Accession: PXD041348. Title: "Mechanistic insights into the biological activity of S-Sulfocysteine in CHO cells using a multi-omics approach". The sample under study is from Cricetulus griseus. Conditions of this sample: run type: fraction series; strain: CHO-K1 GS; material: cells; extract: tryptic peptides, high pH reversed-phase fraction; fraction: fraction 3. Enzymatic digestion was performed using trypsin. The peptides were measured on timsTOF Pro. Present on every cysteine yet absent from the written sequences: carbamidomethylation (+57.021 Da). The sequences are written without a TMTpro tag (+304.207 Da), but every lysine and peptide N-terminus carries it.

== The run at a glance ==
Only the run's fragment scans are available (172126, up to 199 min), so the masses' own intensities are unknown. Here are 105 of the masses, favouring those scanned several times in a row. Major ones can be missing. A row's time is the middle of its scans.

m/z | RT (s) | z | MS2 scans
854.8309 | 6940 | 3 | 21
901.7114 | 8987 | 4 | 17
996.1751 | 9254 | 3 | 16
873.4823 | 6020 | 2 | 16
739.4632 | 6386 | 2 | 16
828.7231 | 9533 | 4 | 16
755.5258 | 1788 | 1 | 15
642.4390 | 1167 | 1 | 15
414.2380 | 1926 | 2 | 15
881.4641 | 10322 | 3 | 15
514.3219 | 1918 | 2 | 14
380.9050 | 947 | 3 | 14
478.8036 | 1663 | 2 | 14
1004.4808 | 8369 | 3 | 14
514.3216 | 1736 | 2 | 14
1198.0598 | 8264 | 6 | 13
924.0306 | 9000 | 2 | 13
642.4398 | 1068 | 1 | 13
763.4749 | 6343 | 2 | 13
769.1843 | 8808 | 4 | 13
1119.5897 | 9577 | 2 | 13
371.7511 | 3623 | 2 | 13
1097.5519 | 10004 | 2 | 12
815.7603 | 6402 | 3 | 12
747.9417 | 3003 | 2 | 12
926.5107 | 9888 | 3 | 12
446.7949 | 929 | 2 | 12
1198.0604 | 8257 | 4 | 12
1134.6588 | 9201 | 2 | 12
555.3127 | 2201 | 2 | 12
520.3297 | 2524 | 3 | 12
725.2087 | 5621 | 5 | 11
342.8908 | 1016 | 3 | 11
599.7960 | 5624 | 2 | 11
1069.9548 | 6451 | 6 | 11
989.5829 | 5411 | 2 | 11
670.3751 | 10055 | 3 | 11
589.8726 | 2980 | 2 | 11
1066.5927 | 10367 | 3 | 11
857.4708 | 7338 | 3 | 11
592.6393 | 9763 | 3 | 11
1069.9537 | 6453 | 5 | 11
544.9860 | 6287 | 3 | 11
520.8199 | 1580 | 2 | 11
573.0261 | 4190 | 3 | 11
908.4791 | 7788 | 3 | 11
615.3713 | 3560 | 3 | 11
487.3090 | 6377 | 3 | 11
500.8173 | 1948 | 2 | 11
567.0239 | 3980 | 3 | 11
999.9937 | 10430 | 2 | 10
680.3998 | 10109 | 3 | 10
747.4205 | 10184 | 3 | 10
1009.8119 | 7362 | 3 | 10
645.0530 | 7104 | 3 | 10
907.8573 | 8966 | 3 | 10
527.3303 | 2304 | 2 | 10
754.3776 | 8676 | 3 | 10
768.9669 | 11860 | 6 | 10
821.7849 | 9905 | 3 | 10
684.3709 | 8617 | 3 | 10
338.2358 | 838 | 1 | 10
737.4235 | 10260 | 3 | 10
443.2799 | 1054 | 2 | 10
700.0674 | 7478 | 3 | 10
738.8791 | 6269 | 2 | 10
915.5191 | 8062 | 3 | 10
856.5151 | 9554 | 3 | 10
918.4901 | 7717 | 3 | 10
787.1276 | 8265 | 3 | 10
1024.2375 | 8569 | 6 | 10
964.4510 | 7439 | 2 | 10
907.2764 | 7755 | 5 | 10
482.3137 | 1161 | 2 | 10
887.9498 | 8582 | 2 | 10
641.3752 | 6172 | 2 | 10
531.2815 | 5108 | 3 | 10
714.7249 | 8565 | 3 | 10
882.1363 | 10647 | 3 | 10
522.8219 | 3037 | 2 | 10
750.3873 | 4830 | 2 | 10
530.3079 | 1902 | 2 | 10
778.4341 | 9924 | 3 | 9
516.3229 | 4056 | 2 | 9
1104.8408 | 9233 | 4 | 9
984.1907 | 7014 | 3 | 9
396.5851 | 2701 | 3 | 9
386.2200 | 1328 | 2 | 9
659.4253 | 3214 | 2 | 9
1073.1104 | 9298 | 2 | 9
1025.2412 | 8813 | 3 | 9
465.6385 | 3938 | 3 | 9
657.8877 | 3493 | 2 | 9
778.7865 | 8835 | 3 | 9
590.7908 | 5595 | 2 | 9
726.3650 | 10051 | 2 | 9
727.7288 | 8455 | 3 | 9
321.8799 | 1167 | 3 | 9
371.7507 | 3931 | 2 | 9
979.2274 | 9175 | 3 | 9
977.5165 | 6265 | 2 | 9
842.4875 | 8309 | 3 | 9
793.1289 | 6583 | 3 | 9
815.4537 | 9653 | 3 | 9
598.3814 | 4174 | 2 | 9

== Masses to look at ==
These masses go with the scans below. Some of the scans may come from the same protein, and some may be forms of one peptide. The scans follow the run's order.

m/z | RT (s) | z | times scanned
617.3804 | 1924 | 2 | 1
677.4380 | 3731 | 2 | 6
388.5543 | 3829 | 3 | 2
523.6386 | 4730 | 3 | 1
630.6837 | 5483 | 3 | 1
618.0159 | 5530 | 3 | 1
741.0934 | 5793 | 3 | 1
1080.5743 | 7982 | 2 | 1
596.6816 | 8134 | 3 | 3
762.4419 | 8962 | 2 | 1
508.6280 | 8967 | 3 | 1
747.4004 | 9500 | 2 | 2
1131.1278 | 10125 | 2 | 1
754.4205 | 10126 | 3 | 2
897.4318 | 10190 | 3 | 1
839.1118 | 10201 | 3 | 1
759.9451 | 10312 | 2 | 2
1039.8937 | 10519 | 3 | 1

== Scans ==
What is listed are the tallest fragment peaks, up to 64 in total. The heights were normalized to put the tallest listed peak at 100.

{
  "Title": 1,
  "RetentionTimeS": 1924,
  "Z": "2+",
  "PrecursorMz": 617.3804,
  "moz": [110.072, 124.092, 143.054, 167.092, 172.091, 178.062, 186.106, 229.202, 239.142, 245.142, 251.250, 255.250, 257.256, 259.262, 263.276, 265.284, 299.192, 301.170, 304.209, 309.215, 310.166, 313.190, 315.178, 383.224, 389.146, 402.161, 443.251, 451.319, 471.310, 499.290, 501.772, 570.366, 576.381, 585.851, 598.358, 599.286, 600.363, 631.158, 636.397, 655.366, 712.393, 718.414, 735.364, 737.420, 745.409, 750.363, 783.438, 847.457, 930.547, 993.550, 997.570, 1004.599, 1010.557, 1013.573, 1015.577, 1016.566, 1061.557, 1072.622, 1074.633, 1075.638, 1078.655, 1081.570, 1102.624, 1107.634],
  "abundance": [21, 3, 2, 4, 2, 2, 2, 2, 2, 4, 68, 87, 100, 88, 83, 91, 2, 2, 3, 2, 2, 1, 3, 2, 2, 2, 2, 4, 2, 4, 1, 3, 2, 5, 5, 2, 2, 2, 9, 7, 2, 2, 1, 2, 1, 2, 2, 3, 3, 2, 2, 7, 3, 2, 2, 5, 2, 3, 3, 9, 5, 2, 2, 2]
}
Proposed peptide: GHVGGAK (good)
Protein: Aladin (Aaas, G3HV48)
Ions assigned:
- 110.072: imm H
- 383.224: b(6)-18^2+
- 451.319: y(1)
- 499.290: b(2)
- 570.366: a(3)
- 598.358: b(3)
- 636.397: y(4)
- 712.393: b(5)
- 783.438: b(6)

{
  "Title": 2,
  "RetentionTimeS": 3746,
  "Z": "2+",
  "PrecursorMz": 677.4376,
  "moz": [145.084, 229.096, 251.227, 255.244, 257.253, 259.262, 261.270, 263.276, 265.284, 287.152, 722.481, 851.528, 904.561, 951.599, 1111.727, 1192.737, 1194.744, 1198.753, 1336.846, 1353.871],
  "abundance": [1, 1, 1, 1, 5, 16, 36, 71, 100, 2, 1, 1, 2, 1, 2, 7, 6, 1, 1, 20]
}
Proposed peptide: VVESALK (tentative)
Protein: Importin-11 (Ipo11, A0A8C2LVK9), if the peptide is right
Ions assigned:
- 722.481: y(4)
- 851.528: y(5)

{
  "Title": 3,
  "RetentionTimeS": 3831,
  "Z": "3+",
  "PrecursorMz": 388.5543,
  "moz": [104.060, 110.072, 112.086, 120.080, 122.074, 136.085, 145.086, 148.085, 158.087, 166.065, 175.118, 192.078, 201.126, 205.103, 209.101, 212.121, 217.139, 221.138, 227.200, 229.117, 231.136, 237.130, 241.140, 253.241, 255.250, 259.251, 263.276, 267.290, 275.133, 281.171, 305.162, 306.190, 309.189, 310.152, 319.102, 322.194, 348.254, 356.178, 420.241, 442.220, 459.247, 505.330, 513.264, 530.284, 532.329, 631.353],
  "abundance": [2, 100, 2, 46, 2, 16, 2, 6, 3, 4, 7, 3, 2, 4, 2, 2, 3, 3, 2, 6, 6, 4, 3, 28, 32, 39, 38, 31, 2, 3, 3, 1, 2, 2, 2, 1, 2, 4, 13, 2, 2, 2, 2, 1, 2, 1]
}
Proposed peptide: DLTAHFR (good)
Protein: Caspase-7 isoform X1 (Casp7, A0A9J7K6G3)
Ions assigned:
- 110.072: imm H
- 112.086: imm R-17
- 120.080: imm F
- 175.118: y(1)
- 305.162: y(2)-17
- 310.152: int(TAH)
- 420.241: b(1)
- 442.220: y(3)-17
- 459.247: y(3)
- 505.330: a(2)
- 513.264: y(4)-17
- 530.284: y(4)

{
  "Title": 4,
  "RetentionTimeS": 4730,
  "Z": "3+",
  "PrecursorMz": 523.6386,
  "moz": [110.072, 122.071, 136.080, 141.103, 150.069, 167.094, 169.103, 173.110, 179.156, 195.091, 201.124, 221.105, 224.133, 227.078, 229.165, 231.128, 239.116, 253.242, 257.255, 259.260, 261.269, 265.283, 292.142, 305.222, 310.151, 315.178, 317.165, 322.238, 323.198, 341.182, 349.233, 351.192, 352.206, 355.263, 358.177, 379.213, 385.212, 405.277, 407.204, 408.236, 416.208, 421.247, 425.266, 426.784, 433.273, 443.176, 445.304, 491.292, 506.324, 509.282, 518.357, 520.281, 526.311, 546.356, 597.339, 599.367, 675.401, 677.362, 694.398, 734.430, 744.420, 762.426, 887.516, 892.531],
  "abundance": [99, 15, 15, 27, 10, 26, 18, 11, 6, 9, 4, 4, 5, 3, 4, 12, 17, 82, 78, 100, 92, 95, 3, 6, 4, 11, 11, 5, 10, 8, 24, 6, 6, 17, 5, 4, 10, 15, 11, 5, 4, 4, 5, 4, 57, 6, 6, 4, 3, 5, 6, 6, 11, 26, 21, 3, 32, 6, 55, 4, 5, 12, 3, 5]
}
Proposed peptide: QLESLPATHIR (firm)
Protein: Metastasis associated 1 (Mta1, A0A8C2QND7)
Ions assigned:
- 110.072: imm H
- 292.142: int(ATH-18)
- 310.151: int(ATH)
- 405.277: a(1)
- 407.204: int(PATH)
- 408.236: y(3)-17
- 425.266: y(3)
- 433.273: b(1)
- 509.282: y(4)-17
- 518.357: a(2)
- 526.311: y(4)
- 546.356: b(2)
- 597.339: y(5)
- 675.401: b(3)
- 677.362: y(6)-17
- 694.398: y(6)
- 744.420: b(4)-18
- 762.426: b(4)

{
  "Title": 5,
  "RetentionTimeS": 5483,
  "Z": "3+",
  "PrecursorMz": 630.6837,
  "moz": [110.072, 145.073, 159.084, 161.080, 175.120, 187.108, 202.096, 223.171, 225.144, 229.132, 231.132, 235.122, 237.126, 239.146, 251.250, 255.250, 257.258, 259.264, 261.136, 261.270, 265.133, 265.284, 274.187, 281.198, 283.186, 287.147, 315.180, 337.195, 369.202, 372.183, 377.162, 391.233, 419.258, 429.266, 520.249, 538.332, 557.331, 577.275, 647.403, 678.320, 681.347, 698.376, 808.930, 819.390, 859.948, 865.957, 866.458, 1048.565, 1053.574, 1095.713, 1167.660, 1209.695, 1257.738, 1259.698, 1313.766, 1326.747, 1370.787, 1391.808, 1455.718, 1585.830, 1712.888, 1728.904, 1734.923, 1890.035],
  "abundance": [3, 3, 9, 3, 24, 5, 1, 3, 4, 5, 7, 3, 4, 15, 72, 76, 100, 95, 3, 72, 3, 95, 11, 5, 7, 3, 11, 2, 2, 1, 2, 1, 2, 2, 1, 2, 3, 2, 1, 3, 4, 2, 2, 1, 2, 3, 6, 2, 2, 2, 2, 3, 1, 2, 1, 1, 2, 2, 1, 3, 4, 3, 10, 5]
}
Proposed peptide: NFDKVTGMDVR (good)
Protein: Caspase-7 isoform X1 (Casp7, A0A9J7K6G3)
Ions assigned:
- 175.120: y(1)
- 274.187: y(2)
- 372.183: y(3)-17
- 419.258: b(1)
- 520.249: y(4)
- 538.332: a(2)
- 557.331: b(4)^2+
- 577.275: y(5)
- 678.320: y(6)
- 681.347: b(3)
- 808.930: b(9)^2+
- 1209.695: y(8)
- 1313.766: b(6)
- 1370.787: b(7)
- 1890.035: precursor

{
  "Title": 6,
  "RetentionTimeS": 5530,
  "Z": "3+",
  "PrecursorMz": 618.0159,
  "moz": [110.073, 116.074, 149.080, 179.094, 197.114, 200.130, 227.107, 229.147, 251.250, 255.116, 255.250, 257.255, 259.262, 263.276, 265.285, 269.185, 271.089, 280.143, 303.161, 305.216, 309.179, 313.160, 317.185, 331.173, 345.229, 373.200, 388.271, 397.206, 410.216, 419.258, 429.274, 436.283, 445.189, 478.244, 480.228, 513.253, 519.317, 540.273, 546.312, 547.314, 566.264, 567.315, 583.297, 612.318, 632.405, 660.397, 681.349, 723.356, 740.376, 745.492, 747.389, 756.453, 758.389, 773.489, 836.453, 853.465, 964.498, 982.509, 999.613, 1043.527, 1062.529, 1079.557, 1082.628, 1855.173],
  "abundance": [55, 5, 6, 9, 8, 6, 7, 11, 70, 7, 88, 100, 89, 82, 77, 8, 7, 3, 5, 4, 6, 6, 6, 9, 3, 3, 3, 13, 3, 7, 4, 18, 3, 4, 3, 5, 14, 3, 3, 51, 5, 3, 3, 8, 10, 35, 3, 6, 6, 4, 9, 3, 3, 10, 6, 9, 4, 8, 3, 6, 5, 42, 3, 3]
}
Proposed peptide: NQLLPELQVSHNR (firm)
Protein: Importin-11 (Ipo11, A0A8C2LVK9)
Ions assigned:
- 110.073: imm H
- 305.216: tag ion
- 419.258: b(1)
- 513.253: y(4)
- 519.317: a(2)
- 540.273: y(9)^2+
- 547.314: b(2)
- 567.315: int(PELQV)
- 612.318: y(5)
- 632.405: a(3)
- 660.397: b(3)
- 723.356: y(6)-17
- 740.376: y(6)
- 745.492: a(4)
- 756.453: b(4)-17
- 773.489: b(4)
- 836.453: y(7)-17
- 853.465: y(7)
- 964.498: y(8)-18
- 982.509: y(8)
- 1062.529: y(9)-17
- 1079.557: y(9)

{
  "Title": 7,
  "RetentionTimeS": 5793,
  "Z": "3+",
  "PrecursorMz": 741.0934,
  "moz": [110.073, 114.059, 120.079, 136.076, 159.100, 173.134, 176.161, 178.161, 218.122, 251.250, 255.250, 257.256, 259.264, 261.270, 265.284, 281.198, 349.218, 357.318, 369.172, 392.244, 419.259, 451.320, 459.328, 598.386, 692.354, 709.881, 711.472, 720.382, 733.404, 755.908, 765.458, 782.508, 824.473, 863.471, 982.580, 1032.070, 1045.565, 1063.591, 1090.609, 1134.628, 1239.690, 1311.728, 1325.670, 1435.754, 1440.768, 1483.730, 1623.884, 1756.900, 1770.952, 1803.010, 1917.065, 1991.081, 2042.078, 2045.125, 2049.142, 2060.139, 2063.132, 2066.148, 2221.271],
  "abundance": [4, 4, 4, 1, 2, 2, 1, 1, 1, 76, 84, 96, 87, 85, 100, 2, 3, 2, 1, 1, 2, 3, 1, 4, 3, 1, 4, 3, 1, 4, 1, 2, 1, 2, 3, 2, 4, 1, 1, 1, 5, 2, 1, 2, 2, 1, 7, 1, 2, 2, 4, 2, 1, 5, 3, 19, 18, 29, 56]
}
Proposed peptide: NGTDKDAEALFK (good)
Protein: Caspase-7 isoform X1 (Casp7, A0A9J7K6G3)
Ions assigned:
- 120.079: imm F
- 419.259: b(1)
- 451.320: y(1)
- 598.386: y(2)
- 692.354: b(4)
- 711.472: y(3)
- 720.382: b(8)^2+
- 755.908: b(9)^2+
- 765.458: y(8)^2+
- 782.508: y(4)
- 982.580: y(6)
- 1239.690: b(6)
- 1623.884: b(10)
- 1770.952: b(11)
- 1803.010: y(11)
- 2221.271: precursor

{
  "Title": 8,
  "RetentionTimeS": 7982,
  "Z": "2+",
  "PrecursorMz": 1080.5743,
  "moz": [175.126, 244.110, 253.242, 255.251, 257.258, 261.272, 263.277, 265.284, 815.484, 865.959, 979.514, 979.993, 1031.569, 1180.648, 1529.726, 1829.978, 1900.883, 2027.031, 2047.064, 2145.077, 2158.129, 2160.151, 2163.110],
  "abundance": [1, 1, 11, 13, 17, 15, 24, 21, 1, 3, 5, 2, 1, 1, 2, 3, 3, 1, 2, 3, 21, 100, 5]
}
Proposed peptide: no peptide assigned

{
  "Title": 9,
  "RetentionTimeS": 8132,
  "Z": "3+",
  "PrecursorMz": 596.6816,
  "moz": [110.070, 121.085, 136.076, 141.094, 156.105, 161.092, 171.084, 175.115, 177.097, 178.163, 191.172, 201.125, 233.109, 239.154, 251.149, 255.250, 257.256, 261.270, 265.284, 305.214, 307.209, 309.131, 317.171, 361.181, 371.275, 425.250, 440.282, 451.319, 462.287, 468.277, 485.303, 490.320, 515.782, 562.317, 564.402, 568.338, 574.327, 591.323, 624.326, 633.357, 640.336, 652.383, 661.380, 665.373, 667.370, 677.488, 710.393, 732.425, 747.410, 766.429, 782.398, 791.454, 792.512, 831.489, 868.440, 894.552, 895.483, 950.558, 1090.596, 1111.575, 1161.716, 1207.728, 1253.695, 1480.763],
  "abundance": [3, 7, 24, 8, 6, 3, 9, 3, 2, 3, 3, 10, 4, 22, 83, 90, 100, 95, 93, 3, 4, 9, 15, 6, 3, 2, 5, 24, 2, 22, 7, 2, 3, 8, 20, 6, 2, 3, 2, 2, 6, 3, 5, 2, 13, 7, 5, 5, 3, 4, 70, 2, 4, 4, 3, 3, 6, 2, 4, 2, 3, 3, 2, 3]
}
Proposed peptide: YQADITDLLK (firm)
Protein: Metastasis associated 1 (Mta1, A0A8C2QND7)
Ions assigned:
- 136.076: imm Y
- 305.214: tag ion
- 440.282: a(1)
- 451.319: y(1)
- 468.277: b(1)
- 564.402: y(2)
- 568.338: a(2)
- 667.370: b(3)
- 677.488: y(3)
- 782.398: b(4)
- 792.512: y(4)
- 895.483: b(5)

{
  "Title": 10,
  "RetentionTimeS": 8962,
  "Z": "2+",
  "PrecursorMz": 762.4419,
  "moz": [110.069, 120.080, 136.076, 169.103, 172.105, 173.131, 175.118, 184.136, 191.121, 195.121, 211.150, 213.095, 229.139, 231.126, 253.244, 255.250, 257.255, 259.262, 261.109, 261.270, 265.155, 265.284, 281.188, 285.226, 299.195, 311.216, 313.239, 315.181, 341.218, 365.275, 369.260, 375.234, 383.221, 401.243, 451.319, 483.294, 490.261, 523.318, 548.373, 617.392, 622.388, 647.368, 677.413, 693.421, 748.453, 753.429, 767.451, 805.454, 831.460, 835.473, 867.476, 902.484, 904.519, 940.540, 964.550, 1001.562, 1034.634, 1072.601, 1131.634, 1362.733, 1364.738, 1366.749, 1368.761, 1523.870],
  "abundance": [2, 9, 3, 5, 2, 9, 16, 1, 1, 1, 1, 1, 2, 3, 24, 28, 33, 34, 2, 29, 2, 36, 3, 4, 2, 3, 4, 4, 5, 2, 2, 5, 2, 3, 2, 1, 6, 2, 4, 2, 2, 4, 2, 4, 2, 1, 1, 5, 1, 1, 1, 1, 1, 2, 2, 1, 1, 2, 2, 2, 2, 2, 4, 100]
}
Proposed peptide: FAVALLDDSIR (good)
Protein: Aladin (Aaas, G3HV48)
Ions assigned:
- 120.080: imm F
- 175.118: y(1)
- 375.234: y(3)
- 490.261: y(4)
- 523.318: b(2)
- 622.388: b(3)
- 693.421: b(4)
- 753.429: precursor-18^2+
- 831.460: y(7)
- 902.484: y(8)
- 1001.562: y(9)
- 1034.634: b(7)
- 1072.601: y(10)
- 1131.634: b(8)-18
- 1523.870: precursor

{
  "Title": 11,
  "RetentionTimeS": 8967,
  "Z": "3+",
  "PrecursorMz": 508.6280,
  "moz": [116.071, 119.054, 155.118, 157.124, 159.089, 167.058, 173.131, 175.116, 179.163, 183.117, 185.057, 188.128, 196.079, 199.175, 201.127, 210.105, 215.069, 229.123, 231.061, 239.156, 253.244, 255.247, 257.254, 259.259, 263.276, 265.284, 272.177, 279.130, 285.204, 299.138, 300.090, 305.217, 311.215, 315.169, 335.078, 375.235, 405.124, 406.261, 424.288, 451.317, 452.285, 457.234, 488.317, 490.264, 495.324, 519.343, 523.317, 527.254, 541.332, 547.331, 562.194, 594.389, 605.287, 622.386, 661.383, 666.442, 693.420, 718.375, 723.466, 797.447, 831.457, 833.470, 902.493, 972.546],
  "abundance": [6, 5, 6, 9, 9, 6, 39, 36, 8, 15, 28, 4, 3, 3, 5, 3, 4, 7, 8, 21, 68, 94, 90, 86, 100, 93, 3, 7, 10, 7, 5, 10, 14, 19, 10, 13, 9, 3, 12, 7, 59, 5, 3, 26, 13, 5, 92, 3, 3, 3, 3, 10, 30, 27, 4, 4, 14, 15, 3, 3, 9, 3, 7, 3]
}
The same neutral mass as scan 10, at another charge and at about the same time. Recurring here: scan 10's b(2), b(3), b(4), y(1), y(3), y(4), y(7) and y(8).
Proposed peptide: FAVALLDDSIR (firm)
Protein: Aladin (Aaas, G3HV48)
Ions assigned:
- 175.116: y(1)
- 375.235: y(3)
- 424.288: a(1)
- 452.285: b(1)
- 490.264: y(4)
- 495.324: a(2)
- 523.317: b(2)
- 594.389: a(3)
- 605.287: y(5)
- 622.386: b(3)
- 693.420: b(4)
- 718.375: y(6)
- 831.457: y(7)
- 902.493: y(8)

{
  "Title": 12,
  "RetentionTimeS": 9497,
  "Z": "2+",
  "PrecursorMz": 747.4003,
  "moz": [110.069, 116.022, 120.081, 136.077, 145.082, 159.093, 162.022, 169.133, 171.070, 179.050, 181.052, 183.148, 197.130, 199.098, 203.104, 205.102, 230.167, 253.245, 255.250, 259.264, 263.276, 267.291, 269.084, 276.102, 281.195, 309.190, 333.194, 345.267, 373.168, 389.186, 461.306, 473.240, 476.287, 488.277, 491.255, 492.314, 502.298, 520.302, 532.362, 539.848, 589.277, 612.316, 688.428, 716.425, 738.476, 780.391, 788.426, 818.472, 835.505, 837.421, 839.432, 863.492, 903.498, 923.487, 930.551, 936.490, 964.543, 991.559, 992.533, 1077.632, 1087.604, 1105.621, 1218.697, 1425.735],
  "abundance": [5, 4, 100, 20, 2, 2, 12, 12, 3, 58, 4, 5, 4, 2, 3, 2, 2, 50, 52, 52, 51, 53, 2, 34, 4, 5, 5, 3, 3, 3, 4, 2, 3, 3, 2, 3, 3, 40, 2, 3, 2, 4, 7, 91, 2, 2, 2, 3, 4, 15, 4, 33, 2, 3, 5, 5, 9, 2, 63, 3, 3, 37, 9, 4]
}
Proposed peptide: NTPVFELLPC (firm)
Protein: Aladin (Aaas, G3HV48)
Ions assigned:
- 120.081: imm F
- 169.133: int(PV-28)
- 179.050: y(1)
- 197.130: int(PV)
- 276.102: y(2)
- 389.186: y(3)
- 473.240: int(PVFE)
- 492.314: a(2)
- 502.298: b(2)-18
- 520.302: b(2)
- 688.428: a(4)
- 716.425: b(4)
- 863.492: b(5)
- 964.543: a(6)
- 992.533: b(6)
- 1077.632: a(7)
- 1087.604: b(7)-18
- 1105.621: b(7)
- 1218.697: b(8)

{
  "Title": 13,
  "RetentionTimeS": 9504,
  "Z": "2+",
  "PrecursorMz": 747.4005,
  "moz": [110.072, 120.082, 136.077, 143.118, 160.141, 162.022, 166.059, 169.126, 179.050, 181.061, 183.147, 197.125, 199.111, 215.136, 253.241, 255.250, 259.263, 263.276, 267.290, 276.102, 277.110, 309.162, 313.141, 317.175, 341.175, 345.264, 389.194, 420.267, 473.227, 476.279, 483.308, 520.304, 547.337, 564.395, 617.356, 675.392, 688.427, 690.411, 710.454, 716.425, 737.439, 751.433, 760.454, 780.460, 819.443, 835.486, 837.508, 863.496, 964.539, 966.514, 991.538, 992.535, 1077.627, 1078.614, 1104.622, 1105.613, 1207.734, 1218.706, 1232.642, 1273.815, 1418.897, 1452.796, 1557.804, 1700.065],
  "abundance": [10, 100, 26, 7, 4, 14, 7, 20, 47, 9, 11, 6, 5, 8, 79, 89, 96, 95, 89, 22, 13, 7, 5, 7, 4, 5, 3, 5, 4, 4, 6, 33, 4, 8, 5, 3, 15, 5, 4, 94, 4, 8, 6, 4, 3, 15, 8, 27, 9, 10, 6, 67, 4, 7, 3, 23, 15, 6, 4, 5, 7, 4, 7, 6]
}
The same precursor as scan 12 and at about the same time. Recurring here: that scan's b(2), b(4), b(5), b(6), b(7), b(8), y(1) and y(2).
Proposed peptide: NTPVFELLPC (firm)
Protein: Aladin (Aaas, G3HV48)
Ions assigned:
- 120.082: imm F
- 179.050: y(1)
- 276.102: y(2)
- 520.304: b(2)
- 617.356: b(3)
- 688.427: a(4)
- 716.425: b(4)
- 863.496: b(5)
- 964.539: a(6)
- 992.535: b(6)
- 1077.627: a(7)
- 1105.613: b(7)
- 1218.706: b(8)

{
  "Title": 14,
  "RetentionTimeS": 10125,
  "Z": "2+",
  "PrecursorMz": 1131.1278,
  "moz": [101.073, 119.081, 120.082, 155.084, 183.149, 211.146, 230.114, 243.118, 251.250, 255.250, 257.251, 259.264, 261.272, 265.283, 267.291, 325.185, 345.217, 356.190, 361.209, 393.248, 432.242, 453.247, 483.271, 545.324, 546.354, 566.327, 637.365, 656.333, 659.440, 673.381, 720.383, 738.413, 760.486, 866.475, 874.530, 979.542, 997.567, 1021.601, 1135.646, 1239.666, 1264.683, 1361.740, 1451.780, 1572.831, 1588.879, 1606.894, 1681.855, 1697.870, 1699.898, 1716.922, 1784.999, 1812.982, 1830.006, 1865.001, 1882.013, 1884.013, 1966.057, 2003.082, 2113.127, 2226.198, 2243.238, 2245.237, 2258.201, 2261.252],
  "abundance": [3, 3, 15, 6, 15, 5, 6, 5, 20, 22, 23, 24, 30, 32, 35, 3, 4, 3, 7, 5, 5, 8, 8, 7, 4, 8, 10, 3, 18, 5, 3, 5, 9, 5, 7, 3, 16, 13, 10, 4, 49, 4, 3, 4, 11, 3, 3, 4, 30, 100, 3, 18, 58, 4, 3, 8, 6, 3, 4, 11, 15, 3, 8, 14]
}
Proposed peptide: AGLITNFNEPINQIATQI (firm)
Protein: Importin-11 (Ipo11, A0A8C2LVK9)
Ions assigned:
- 120.082: imm F
- 183.149: int(PI-28)
- 211.146: int(PI)
- 230.114: int(TQ)
- 325.185: int(PIN)
- 356.190: int(INQ)
- 361.209: y(3)
- 432.242: y(4)
- 453.247: int(PINQ)
- 545.324: y(5)
- 546.354: b(3)
- 566.327: int(PINQI)
- 637.365: int(PINQIA)
- 659.440: b(4)
- 673.381: y(6)
- 760.486: b(5)
- 874.530: b(6)
- 979.542: y(9)-18
- 997.567: y(9)
- 1021.601: b(7)
- 1135.646: b(8)
- 1264.683: b(9)
- 1361.740: b(10)
- 1588.879: b(12)
- 1697.870: y(15)-18
- 1699.898: b(13)-17
- 1716.922: b(13)
- 1812.982: b(14)-17
- 1830.006: b(14)
- 1884.013: b(15)-17
- 2113.127: b(17)-17
- 2261.252: precursor

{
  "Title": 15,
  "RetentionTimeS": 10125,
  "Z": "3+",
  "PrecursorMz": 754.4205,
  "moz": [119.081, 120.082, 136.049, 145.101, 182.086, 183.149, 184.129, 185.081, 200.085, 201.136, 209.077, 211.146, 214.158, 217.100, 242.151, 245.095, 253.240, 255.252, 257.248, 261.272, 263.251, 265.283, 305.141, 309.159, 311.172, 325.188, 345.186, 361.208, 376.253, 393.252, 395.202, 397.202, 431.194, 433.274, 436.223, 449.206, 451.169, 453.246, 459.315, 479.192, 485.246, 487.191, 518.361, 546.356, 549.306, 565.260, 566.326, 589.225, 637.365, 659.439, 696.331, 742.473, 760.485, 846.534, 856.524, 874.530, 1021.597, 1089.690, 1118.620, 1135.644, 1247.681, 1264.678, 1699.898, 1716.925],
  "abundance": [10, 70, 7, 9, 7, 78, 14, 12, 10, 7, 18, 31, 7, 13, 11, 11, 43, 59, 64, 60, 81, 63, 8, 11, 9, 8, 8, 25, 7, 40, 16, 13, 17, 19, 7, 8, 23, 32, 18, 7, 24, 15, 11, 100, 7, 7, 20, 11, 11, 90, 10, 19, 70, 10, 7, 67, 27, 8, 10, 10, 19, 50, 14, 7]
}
The same neutral mass as scan 14, at another charge and at about the same time. Shared peaks include that scan's b(4), b(5), b(6), b(7), b(8), b(9), b(13) and y(3).
Proposed peptide: AGLITNFNEPINQIATQI (firm)
Protein: Importin-11 (Ipo11, A0A8C2LVK9)
Ions assigned:
- 120.082: imm F
- 242.151: y(2)-18
- 325.188: int(PIN)
- 361.208: y(3)
- 376.253: b(1)
- 433.274: b(2)
- 453.246: int(PINQ)
- 518.361: a(3)
- 546.356: b(3)
- 566.326: int(PINQI)
- 637.365: int(PINQIA)
- 659.439: b(4)
- 742.473: b(5)-18
- 760.485: b(5)
- 846.534: a(6)
- 856.524: b(6)-18
- 874.530: b(6)
- 1021.597: b(7)
- 1118.620: b(8)-17
- 1135.644: b(8)
- 1264.678: b(9)
- 1699.898: b(13)-17
- 1716.925: b(13)

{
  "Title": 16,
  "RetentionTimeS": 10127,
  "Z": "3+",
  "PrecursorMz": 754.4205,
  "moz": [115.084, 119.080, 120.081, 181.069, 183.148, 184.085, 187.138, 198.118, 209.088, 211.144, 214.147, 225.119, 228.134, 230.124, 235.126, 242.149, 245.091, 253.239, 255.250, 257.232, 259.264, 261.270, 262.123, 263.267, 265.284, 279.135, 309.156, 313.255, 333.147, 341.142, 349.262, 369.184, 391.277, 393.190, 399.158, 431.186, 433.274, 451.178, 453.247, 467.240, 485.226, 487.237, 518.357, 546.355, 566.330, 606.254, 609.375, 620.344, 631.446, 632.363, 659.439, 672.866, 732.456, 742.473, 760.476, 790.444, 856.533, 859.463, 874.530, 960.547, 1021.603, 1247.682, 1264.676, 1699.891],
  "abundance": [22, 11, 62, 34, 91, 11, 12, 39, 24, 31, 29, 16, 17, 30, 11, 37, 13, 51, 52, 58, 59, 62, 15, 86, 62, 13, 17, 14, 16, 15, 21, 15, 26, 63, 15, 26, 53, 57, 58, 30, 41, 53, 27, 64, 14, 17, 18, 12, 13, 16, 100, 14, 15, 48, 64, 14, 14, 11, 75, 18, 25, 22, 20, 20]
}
The same precursor as scan 15 and at about the same time. Shared peaks include that scan's b(2), b(3), b(4), b(5), b(6), b(7) and b(9).
Proposed peptide: AGLITNFNEPINQIATQI (good)
Protein: Importin-11 (Ipo11, A0A8C2LVK9)
Ions assigned:
- 120.081: imm F
- 242.149: y(2)-18
- 341.142: int(NEP)
- 433.274: b(2)
- 453.247: int(PINQ)
- 518.357: a(3)
- 546.355: b(3)
- 566.330: int(PINQI)
- 631.446: a(4)
- 659.439: b(4)
- 742.473: b(5)-18
- 760.476: b(5)
- 856.533: b(6)-18
- 874.530: b(6)
- 1021.603: b(7)
- 1247.682: b(9)-17
- 1264.676: b(9)
- 1699.891: b(13)-17

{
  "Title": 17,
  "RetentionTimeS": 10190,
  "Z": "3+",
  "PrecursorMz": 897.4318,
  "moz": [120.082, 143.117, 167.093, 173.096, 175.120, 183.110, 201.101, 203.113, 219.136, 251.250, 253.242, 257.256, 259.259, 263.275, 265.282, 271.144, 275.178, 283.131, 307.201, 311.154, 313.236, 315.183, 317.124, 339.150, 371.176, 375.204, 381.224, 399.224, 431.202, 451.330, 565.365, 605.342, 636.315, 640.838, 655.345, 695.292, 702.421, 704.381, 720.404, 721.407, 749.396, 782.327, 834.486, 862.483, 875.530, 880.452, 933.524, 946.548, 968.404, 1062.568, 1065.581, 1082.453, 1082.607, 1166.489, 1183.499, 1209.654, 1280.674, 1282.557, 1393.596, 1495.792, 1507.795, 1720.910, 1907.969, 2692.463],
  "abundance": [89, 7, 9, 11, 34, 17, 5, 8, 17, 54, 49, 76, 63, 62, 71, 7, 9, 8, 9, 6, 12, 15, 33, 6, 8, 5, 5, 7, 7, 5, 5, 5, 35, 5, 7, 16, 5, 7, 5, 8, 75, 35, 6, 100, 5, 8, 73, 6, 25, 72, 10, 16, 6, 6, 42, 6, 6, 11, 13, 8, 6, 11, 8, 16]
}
Proposed peptide: SEDLIAEFAQVTNWSSCCLR (firm)
Protein: Aladin (Aaas, G3HV48)
Ions assigned:
- 120.082: imm F
- 175.120: y(1)
- 339.150: y(5)-18^2+
- 431.202: y(3)-17
- 636.315: b(3)
- 695.292: y(5)
- 721.407: a(4)
- 749.396: b(4)
- 782.327: y(6)
- 834.486: a(5)
- 862.483: b(5)
- 933.524: b(6)
- 968.404: y(7)
- 1062.568: b(7)
- 1082.453: y(8)
- 1166.489: y(9)-17
- 1183.499: y(9)
- 1209.654: b(8)
- 1280.674: b(9)
- 1282.557: y(10)
- 1393.596: y(11)-17
- 1507.795: b(11)

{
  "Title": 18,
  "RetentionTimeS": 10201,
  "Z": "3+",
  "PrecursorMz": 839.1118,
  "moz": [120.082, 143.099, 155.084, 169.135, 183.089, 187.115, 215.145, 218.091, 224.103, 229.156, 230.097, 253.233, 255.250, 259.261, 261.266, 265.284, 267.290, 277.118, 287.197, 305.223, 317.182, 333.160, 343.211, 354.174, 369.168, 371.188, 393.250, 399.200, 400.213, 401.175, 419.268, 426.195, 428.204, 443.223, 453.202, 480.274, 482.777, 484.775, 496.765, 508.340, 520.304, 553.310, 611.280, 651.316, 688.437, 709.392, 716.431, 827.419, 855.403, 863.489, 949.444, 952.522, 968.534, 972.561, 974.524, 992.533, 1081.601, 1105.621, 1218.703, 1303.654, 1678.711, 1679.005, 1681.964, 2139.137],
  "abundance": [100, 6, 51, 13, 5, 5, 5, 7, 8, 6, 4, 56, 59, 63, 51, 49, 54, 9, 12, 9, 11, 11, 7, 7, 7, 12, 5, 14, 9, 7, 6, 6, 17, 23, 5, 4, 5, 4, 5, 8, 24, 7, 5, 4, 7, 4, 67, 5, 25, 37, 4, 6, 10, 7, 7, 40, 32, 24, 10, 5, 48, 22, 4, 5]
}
Against scan 13, this peptide measures about 1021.53 Da heavier. The peaks in common include that scan's b(2), b(4), b(5), b(6), b(7) and b(8).
Proposed peptide: NTPVFELLPCGIIQGEPGAQA (good)
Protein: Aladin (Aaas, G3HV48)
Ions assigned:
- 120.082: imm F
- 354.174: int(PGAQ)
- 426.195: y(5)-17
- 443.223: y(5)
- 520.304: b(2)
- 611.280: y(7)-18
- 716.431: b(4)
- 863.489: b(5)
- 974.524: b(6)-18
- 992.533: b(6)
- 1105.621: b(7)
- 1218.703: b(8)

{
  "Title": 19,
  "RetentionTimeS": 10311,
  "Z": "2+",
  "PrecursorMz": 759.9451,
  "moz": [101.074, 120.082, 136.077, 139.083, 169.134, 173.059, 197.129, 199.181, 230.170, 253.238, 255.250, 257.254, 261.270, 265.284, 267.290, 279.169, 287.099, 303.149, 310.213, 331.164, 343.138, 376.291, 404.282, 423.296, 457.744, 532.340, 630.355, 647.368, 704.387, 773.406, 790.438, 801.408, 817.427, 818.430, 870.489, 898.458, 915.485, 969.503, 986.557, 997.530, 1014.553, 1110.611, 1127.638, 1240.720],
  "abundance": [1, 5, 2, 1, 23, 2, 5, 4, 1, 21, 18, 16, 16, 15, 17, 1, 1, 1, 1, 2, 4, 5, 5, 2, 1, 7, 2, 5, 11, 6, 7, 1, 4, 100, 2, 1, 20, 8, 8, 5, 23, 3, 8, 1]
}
Proposed peptide: VQDGNPVILLF (firm)
Protein: Aladin (Aaas, G3HV48)
Ions assigned:
- 120.082: imm F
- 169.134: int(PV-28)
- 197.129: int(PV)
- 279.169: y(2)
- 287.099: int(DGN)
- 310.213: int(PVI)
- 376.291: a(1)
- 404.282: b(1)
- 423.296: int(PVIL)
- 532.340: b(2)
- 647.368: b(3)
- 704.387: b(4)
- 790.438: a(5)
- 801.408: b(5)-17
- 818.430: b(5)
- 898.458: b(6)-17
- 915.485: b(6)
- 986.557: a(7)
- 997.530: b(7)-17
- 1014.553: b(7)
- 1110.611: b(8)-17
- 1127.638: b(8)
- 1240.720: b(9)

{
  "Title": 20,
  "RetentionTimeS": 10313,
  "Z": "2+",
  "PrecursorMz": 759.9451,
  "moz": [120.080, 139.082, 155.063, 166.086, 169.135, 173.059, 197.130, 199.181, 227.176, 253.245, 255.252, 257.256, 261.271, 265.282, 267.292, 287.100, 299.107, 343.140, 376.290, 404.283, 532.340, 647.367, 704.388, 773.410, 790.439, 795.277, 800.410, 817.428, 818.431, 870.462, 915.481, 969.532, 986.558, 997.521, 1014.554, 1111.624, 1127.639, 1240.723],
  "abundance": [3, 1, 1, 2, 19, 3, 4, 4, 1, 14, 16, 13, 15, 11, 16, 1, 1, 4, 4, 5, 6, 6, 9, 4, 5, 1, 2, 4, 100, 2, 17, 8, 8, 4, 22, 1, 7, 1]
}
The same precursor as scan 19 and at about the same time. The peaks in common include that scan's b(2), b(3), b(4), b(5), b(6), b(7), b(8) and b(9).
Proposed peptide: VQDGNPVILLF (firm)
Protein: Aladin (Aaas, G3HV48)
Ions assigned:
- 120.080: imm F
- 166.086: y(1)
- 169.135: int(PV-28)
- 197.130: int(PV)
- 199.181: int(IL-28)
- 227.176: int(IL)
- 287.100: int(DGN)
- 376.290: a(1)
- 404.283: b(1)
- 532.340: b(2)
- 647.367: b(3)
- 704.388: b(4)
- 790.439: a(5)
- 818.431: b(5)
- 915.481: b(6)
- 969.532: y(9)-18
- 986.558: a(7)
- 997.521: b(7)-17
- 1014.554: b(7)
- 1127.639: b(8)
- 1240.723: b(9)

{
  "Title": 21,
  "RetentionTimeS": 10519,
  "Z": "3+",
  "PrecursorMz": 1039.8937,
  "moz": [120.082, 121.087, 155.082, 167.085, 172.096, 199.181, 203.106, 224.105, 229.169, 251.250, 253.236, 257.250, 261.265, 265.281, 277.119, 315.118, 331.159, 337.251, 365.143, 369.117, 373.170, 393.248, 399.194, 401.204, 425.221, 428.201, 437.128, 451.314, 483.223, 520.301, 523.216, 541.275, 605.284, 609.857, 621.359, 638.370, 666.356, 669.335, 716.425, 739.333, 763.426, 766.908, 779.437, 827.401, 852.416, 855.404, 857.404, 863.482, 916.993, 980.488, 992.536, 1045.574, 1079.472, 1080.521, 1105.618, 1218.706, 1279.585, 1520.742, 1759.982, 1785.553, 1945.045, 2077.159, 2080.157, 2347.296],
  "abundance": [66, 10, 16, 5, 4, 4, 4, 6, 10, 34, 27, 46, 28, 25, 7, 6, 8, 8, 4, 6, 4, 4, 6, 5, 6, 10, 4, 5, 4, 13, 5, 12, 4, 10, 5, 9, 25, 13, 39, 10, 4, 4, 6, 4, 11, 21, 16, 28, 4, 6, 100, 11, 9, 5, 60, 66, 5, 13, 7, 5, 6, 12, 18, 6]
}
Compared with scan 18, this peptide measures about 602.35 Da heavier. Recurring here: scan 18's b(2), b(4), b(5), b(6), b(7) and b(8). Moved by the same mass: that scan's y(5) to 1045.574 (y(10) here).
Proposed peptide: NTPVFELLPCGIIQGEPGAQAQLITF (good)
Protein: Aladin (Aaas, G3HV48)
Ions assigned:
- 120.082: imm F
- 121.087: imm F M+1
- 155.082: int(PG)
- 277.119: int(FE)
- 520.301: b(2)
- 541.275: int(PCGII)
- 621.359: y(5)
- 669.335: int(PCGIIQ)
- 716.425: b(4)
- 863.482: b(5)
- 992.536: b(6)
- 1045.574: y(10)
- 1105.618: b(7)
- 1218.706: b(8)

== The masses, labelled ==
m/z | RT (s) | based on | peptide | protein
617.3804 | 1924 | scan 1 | GHVGGAK | Aaas
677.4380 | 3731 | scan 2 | VVESALK (uncertain) | Ipo11, if the peptide is right
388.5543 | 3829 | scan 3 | DLTAHFR | Casp7
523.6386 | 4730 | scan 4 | QLESLPATHIR | Mta1
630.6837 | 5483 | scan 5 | NFDKVTGMDVR | Casp7
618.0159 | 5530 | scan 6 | NQLLPELQVSHNR | Ipo11
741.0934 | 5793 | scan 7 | NGTDKDAEALFK | Casp7
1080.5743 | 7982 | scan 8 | not assigned | -
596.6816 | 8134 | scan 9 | YQADITDLLK | Mta1
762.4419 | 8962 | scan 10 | FAVALLDDSIR | Aaas
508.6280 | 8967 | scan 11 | FAVALLDDSIR | Aaas
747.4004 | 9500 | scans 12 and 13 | NTPVFELLPC | Aaas
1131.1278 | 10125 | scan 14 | AGLITNFNEPINQIATQI | Ipo11
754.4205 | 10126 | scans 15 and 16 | AGLITNFNEPINQIATQI | Ipo11
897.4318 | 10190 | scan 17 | SEDLIAEFAQVTNWSSCCLR | Aaas
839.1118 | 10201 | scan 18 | NTPVFELLPCGIIQGEPGAQA | Aaas
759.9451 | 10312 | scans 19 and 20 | VQDGNPVILLF | Aaas
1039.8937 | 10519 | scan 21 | NTPVFELLPCGIIQGEPGAQAQLITF | Aaas

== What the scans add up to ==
- Scans 1, 10, 11, 12, 13, 17, 18, 19, 20 and 21: 7 peptides of Aladin (Aaas, G3HV48). These scans cover residues 136-155, 166-176, 367-373, 421-431 and 435-460 of its 546 residues.
- Scans 3, 5 and 7: 3 peptides of Caspase-7 isoform X1 (Casp7, A0A9J7K6G3). These scans cover residues 77-99 and 161-167 of its 303 residues.
- Scans 4 and 9: 2 peptides of Metastasis associated 1 (Mta1, A0A8C2QND7). These scans cover residues 113-123 and 173-182 of its 715 residues.
- Scans 6, 14, 15 and 16: 2 peptides of Importin-11 (Ipo11, A0A8C2LVK9). These scans cover residues 92-109 and 476-488 of its 984 residues. Scan 2 may belong here too.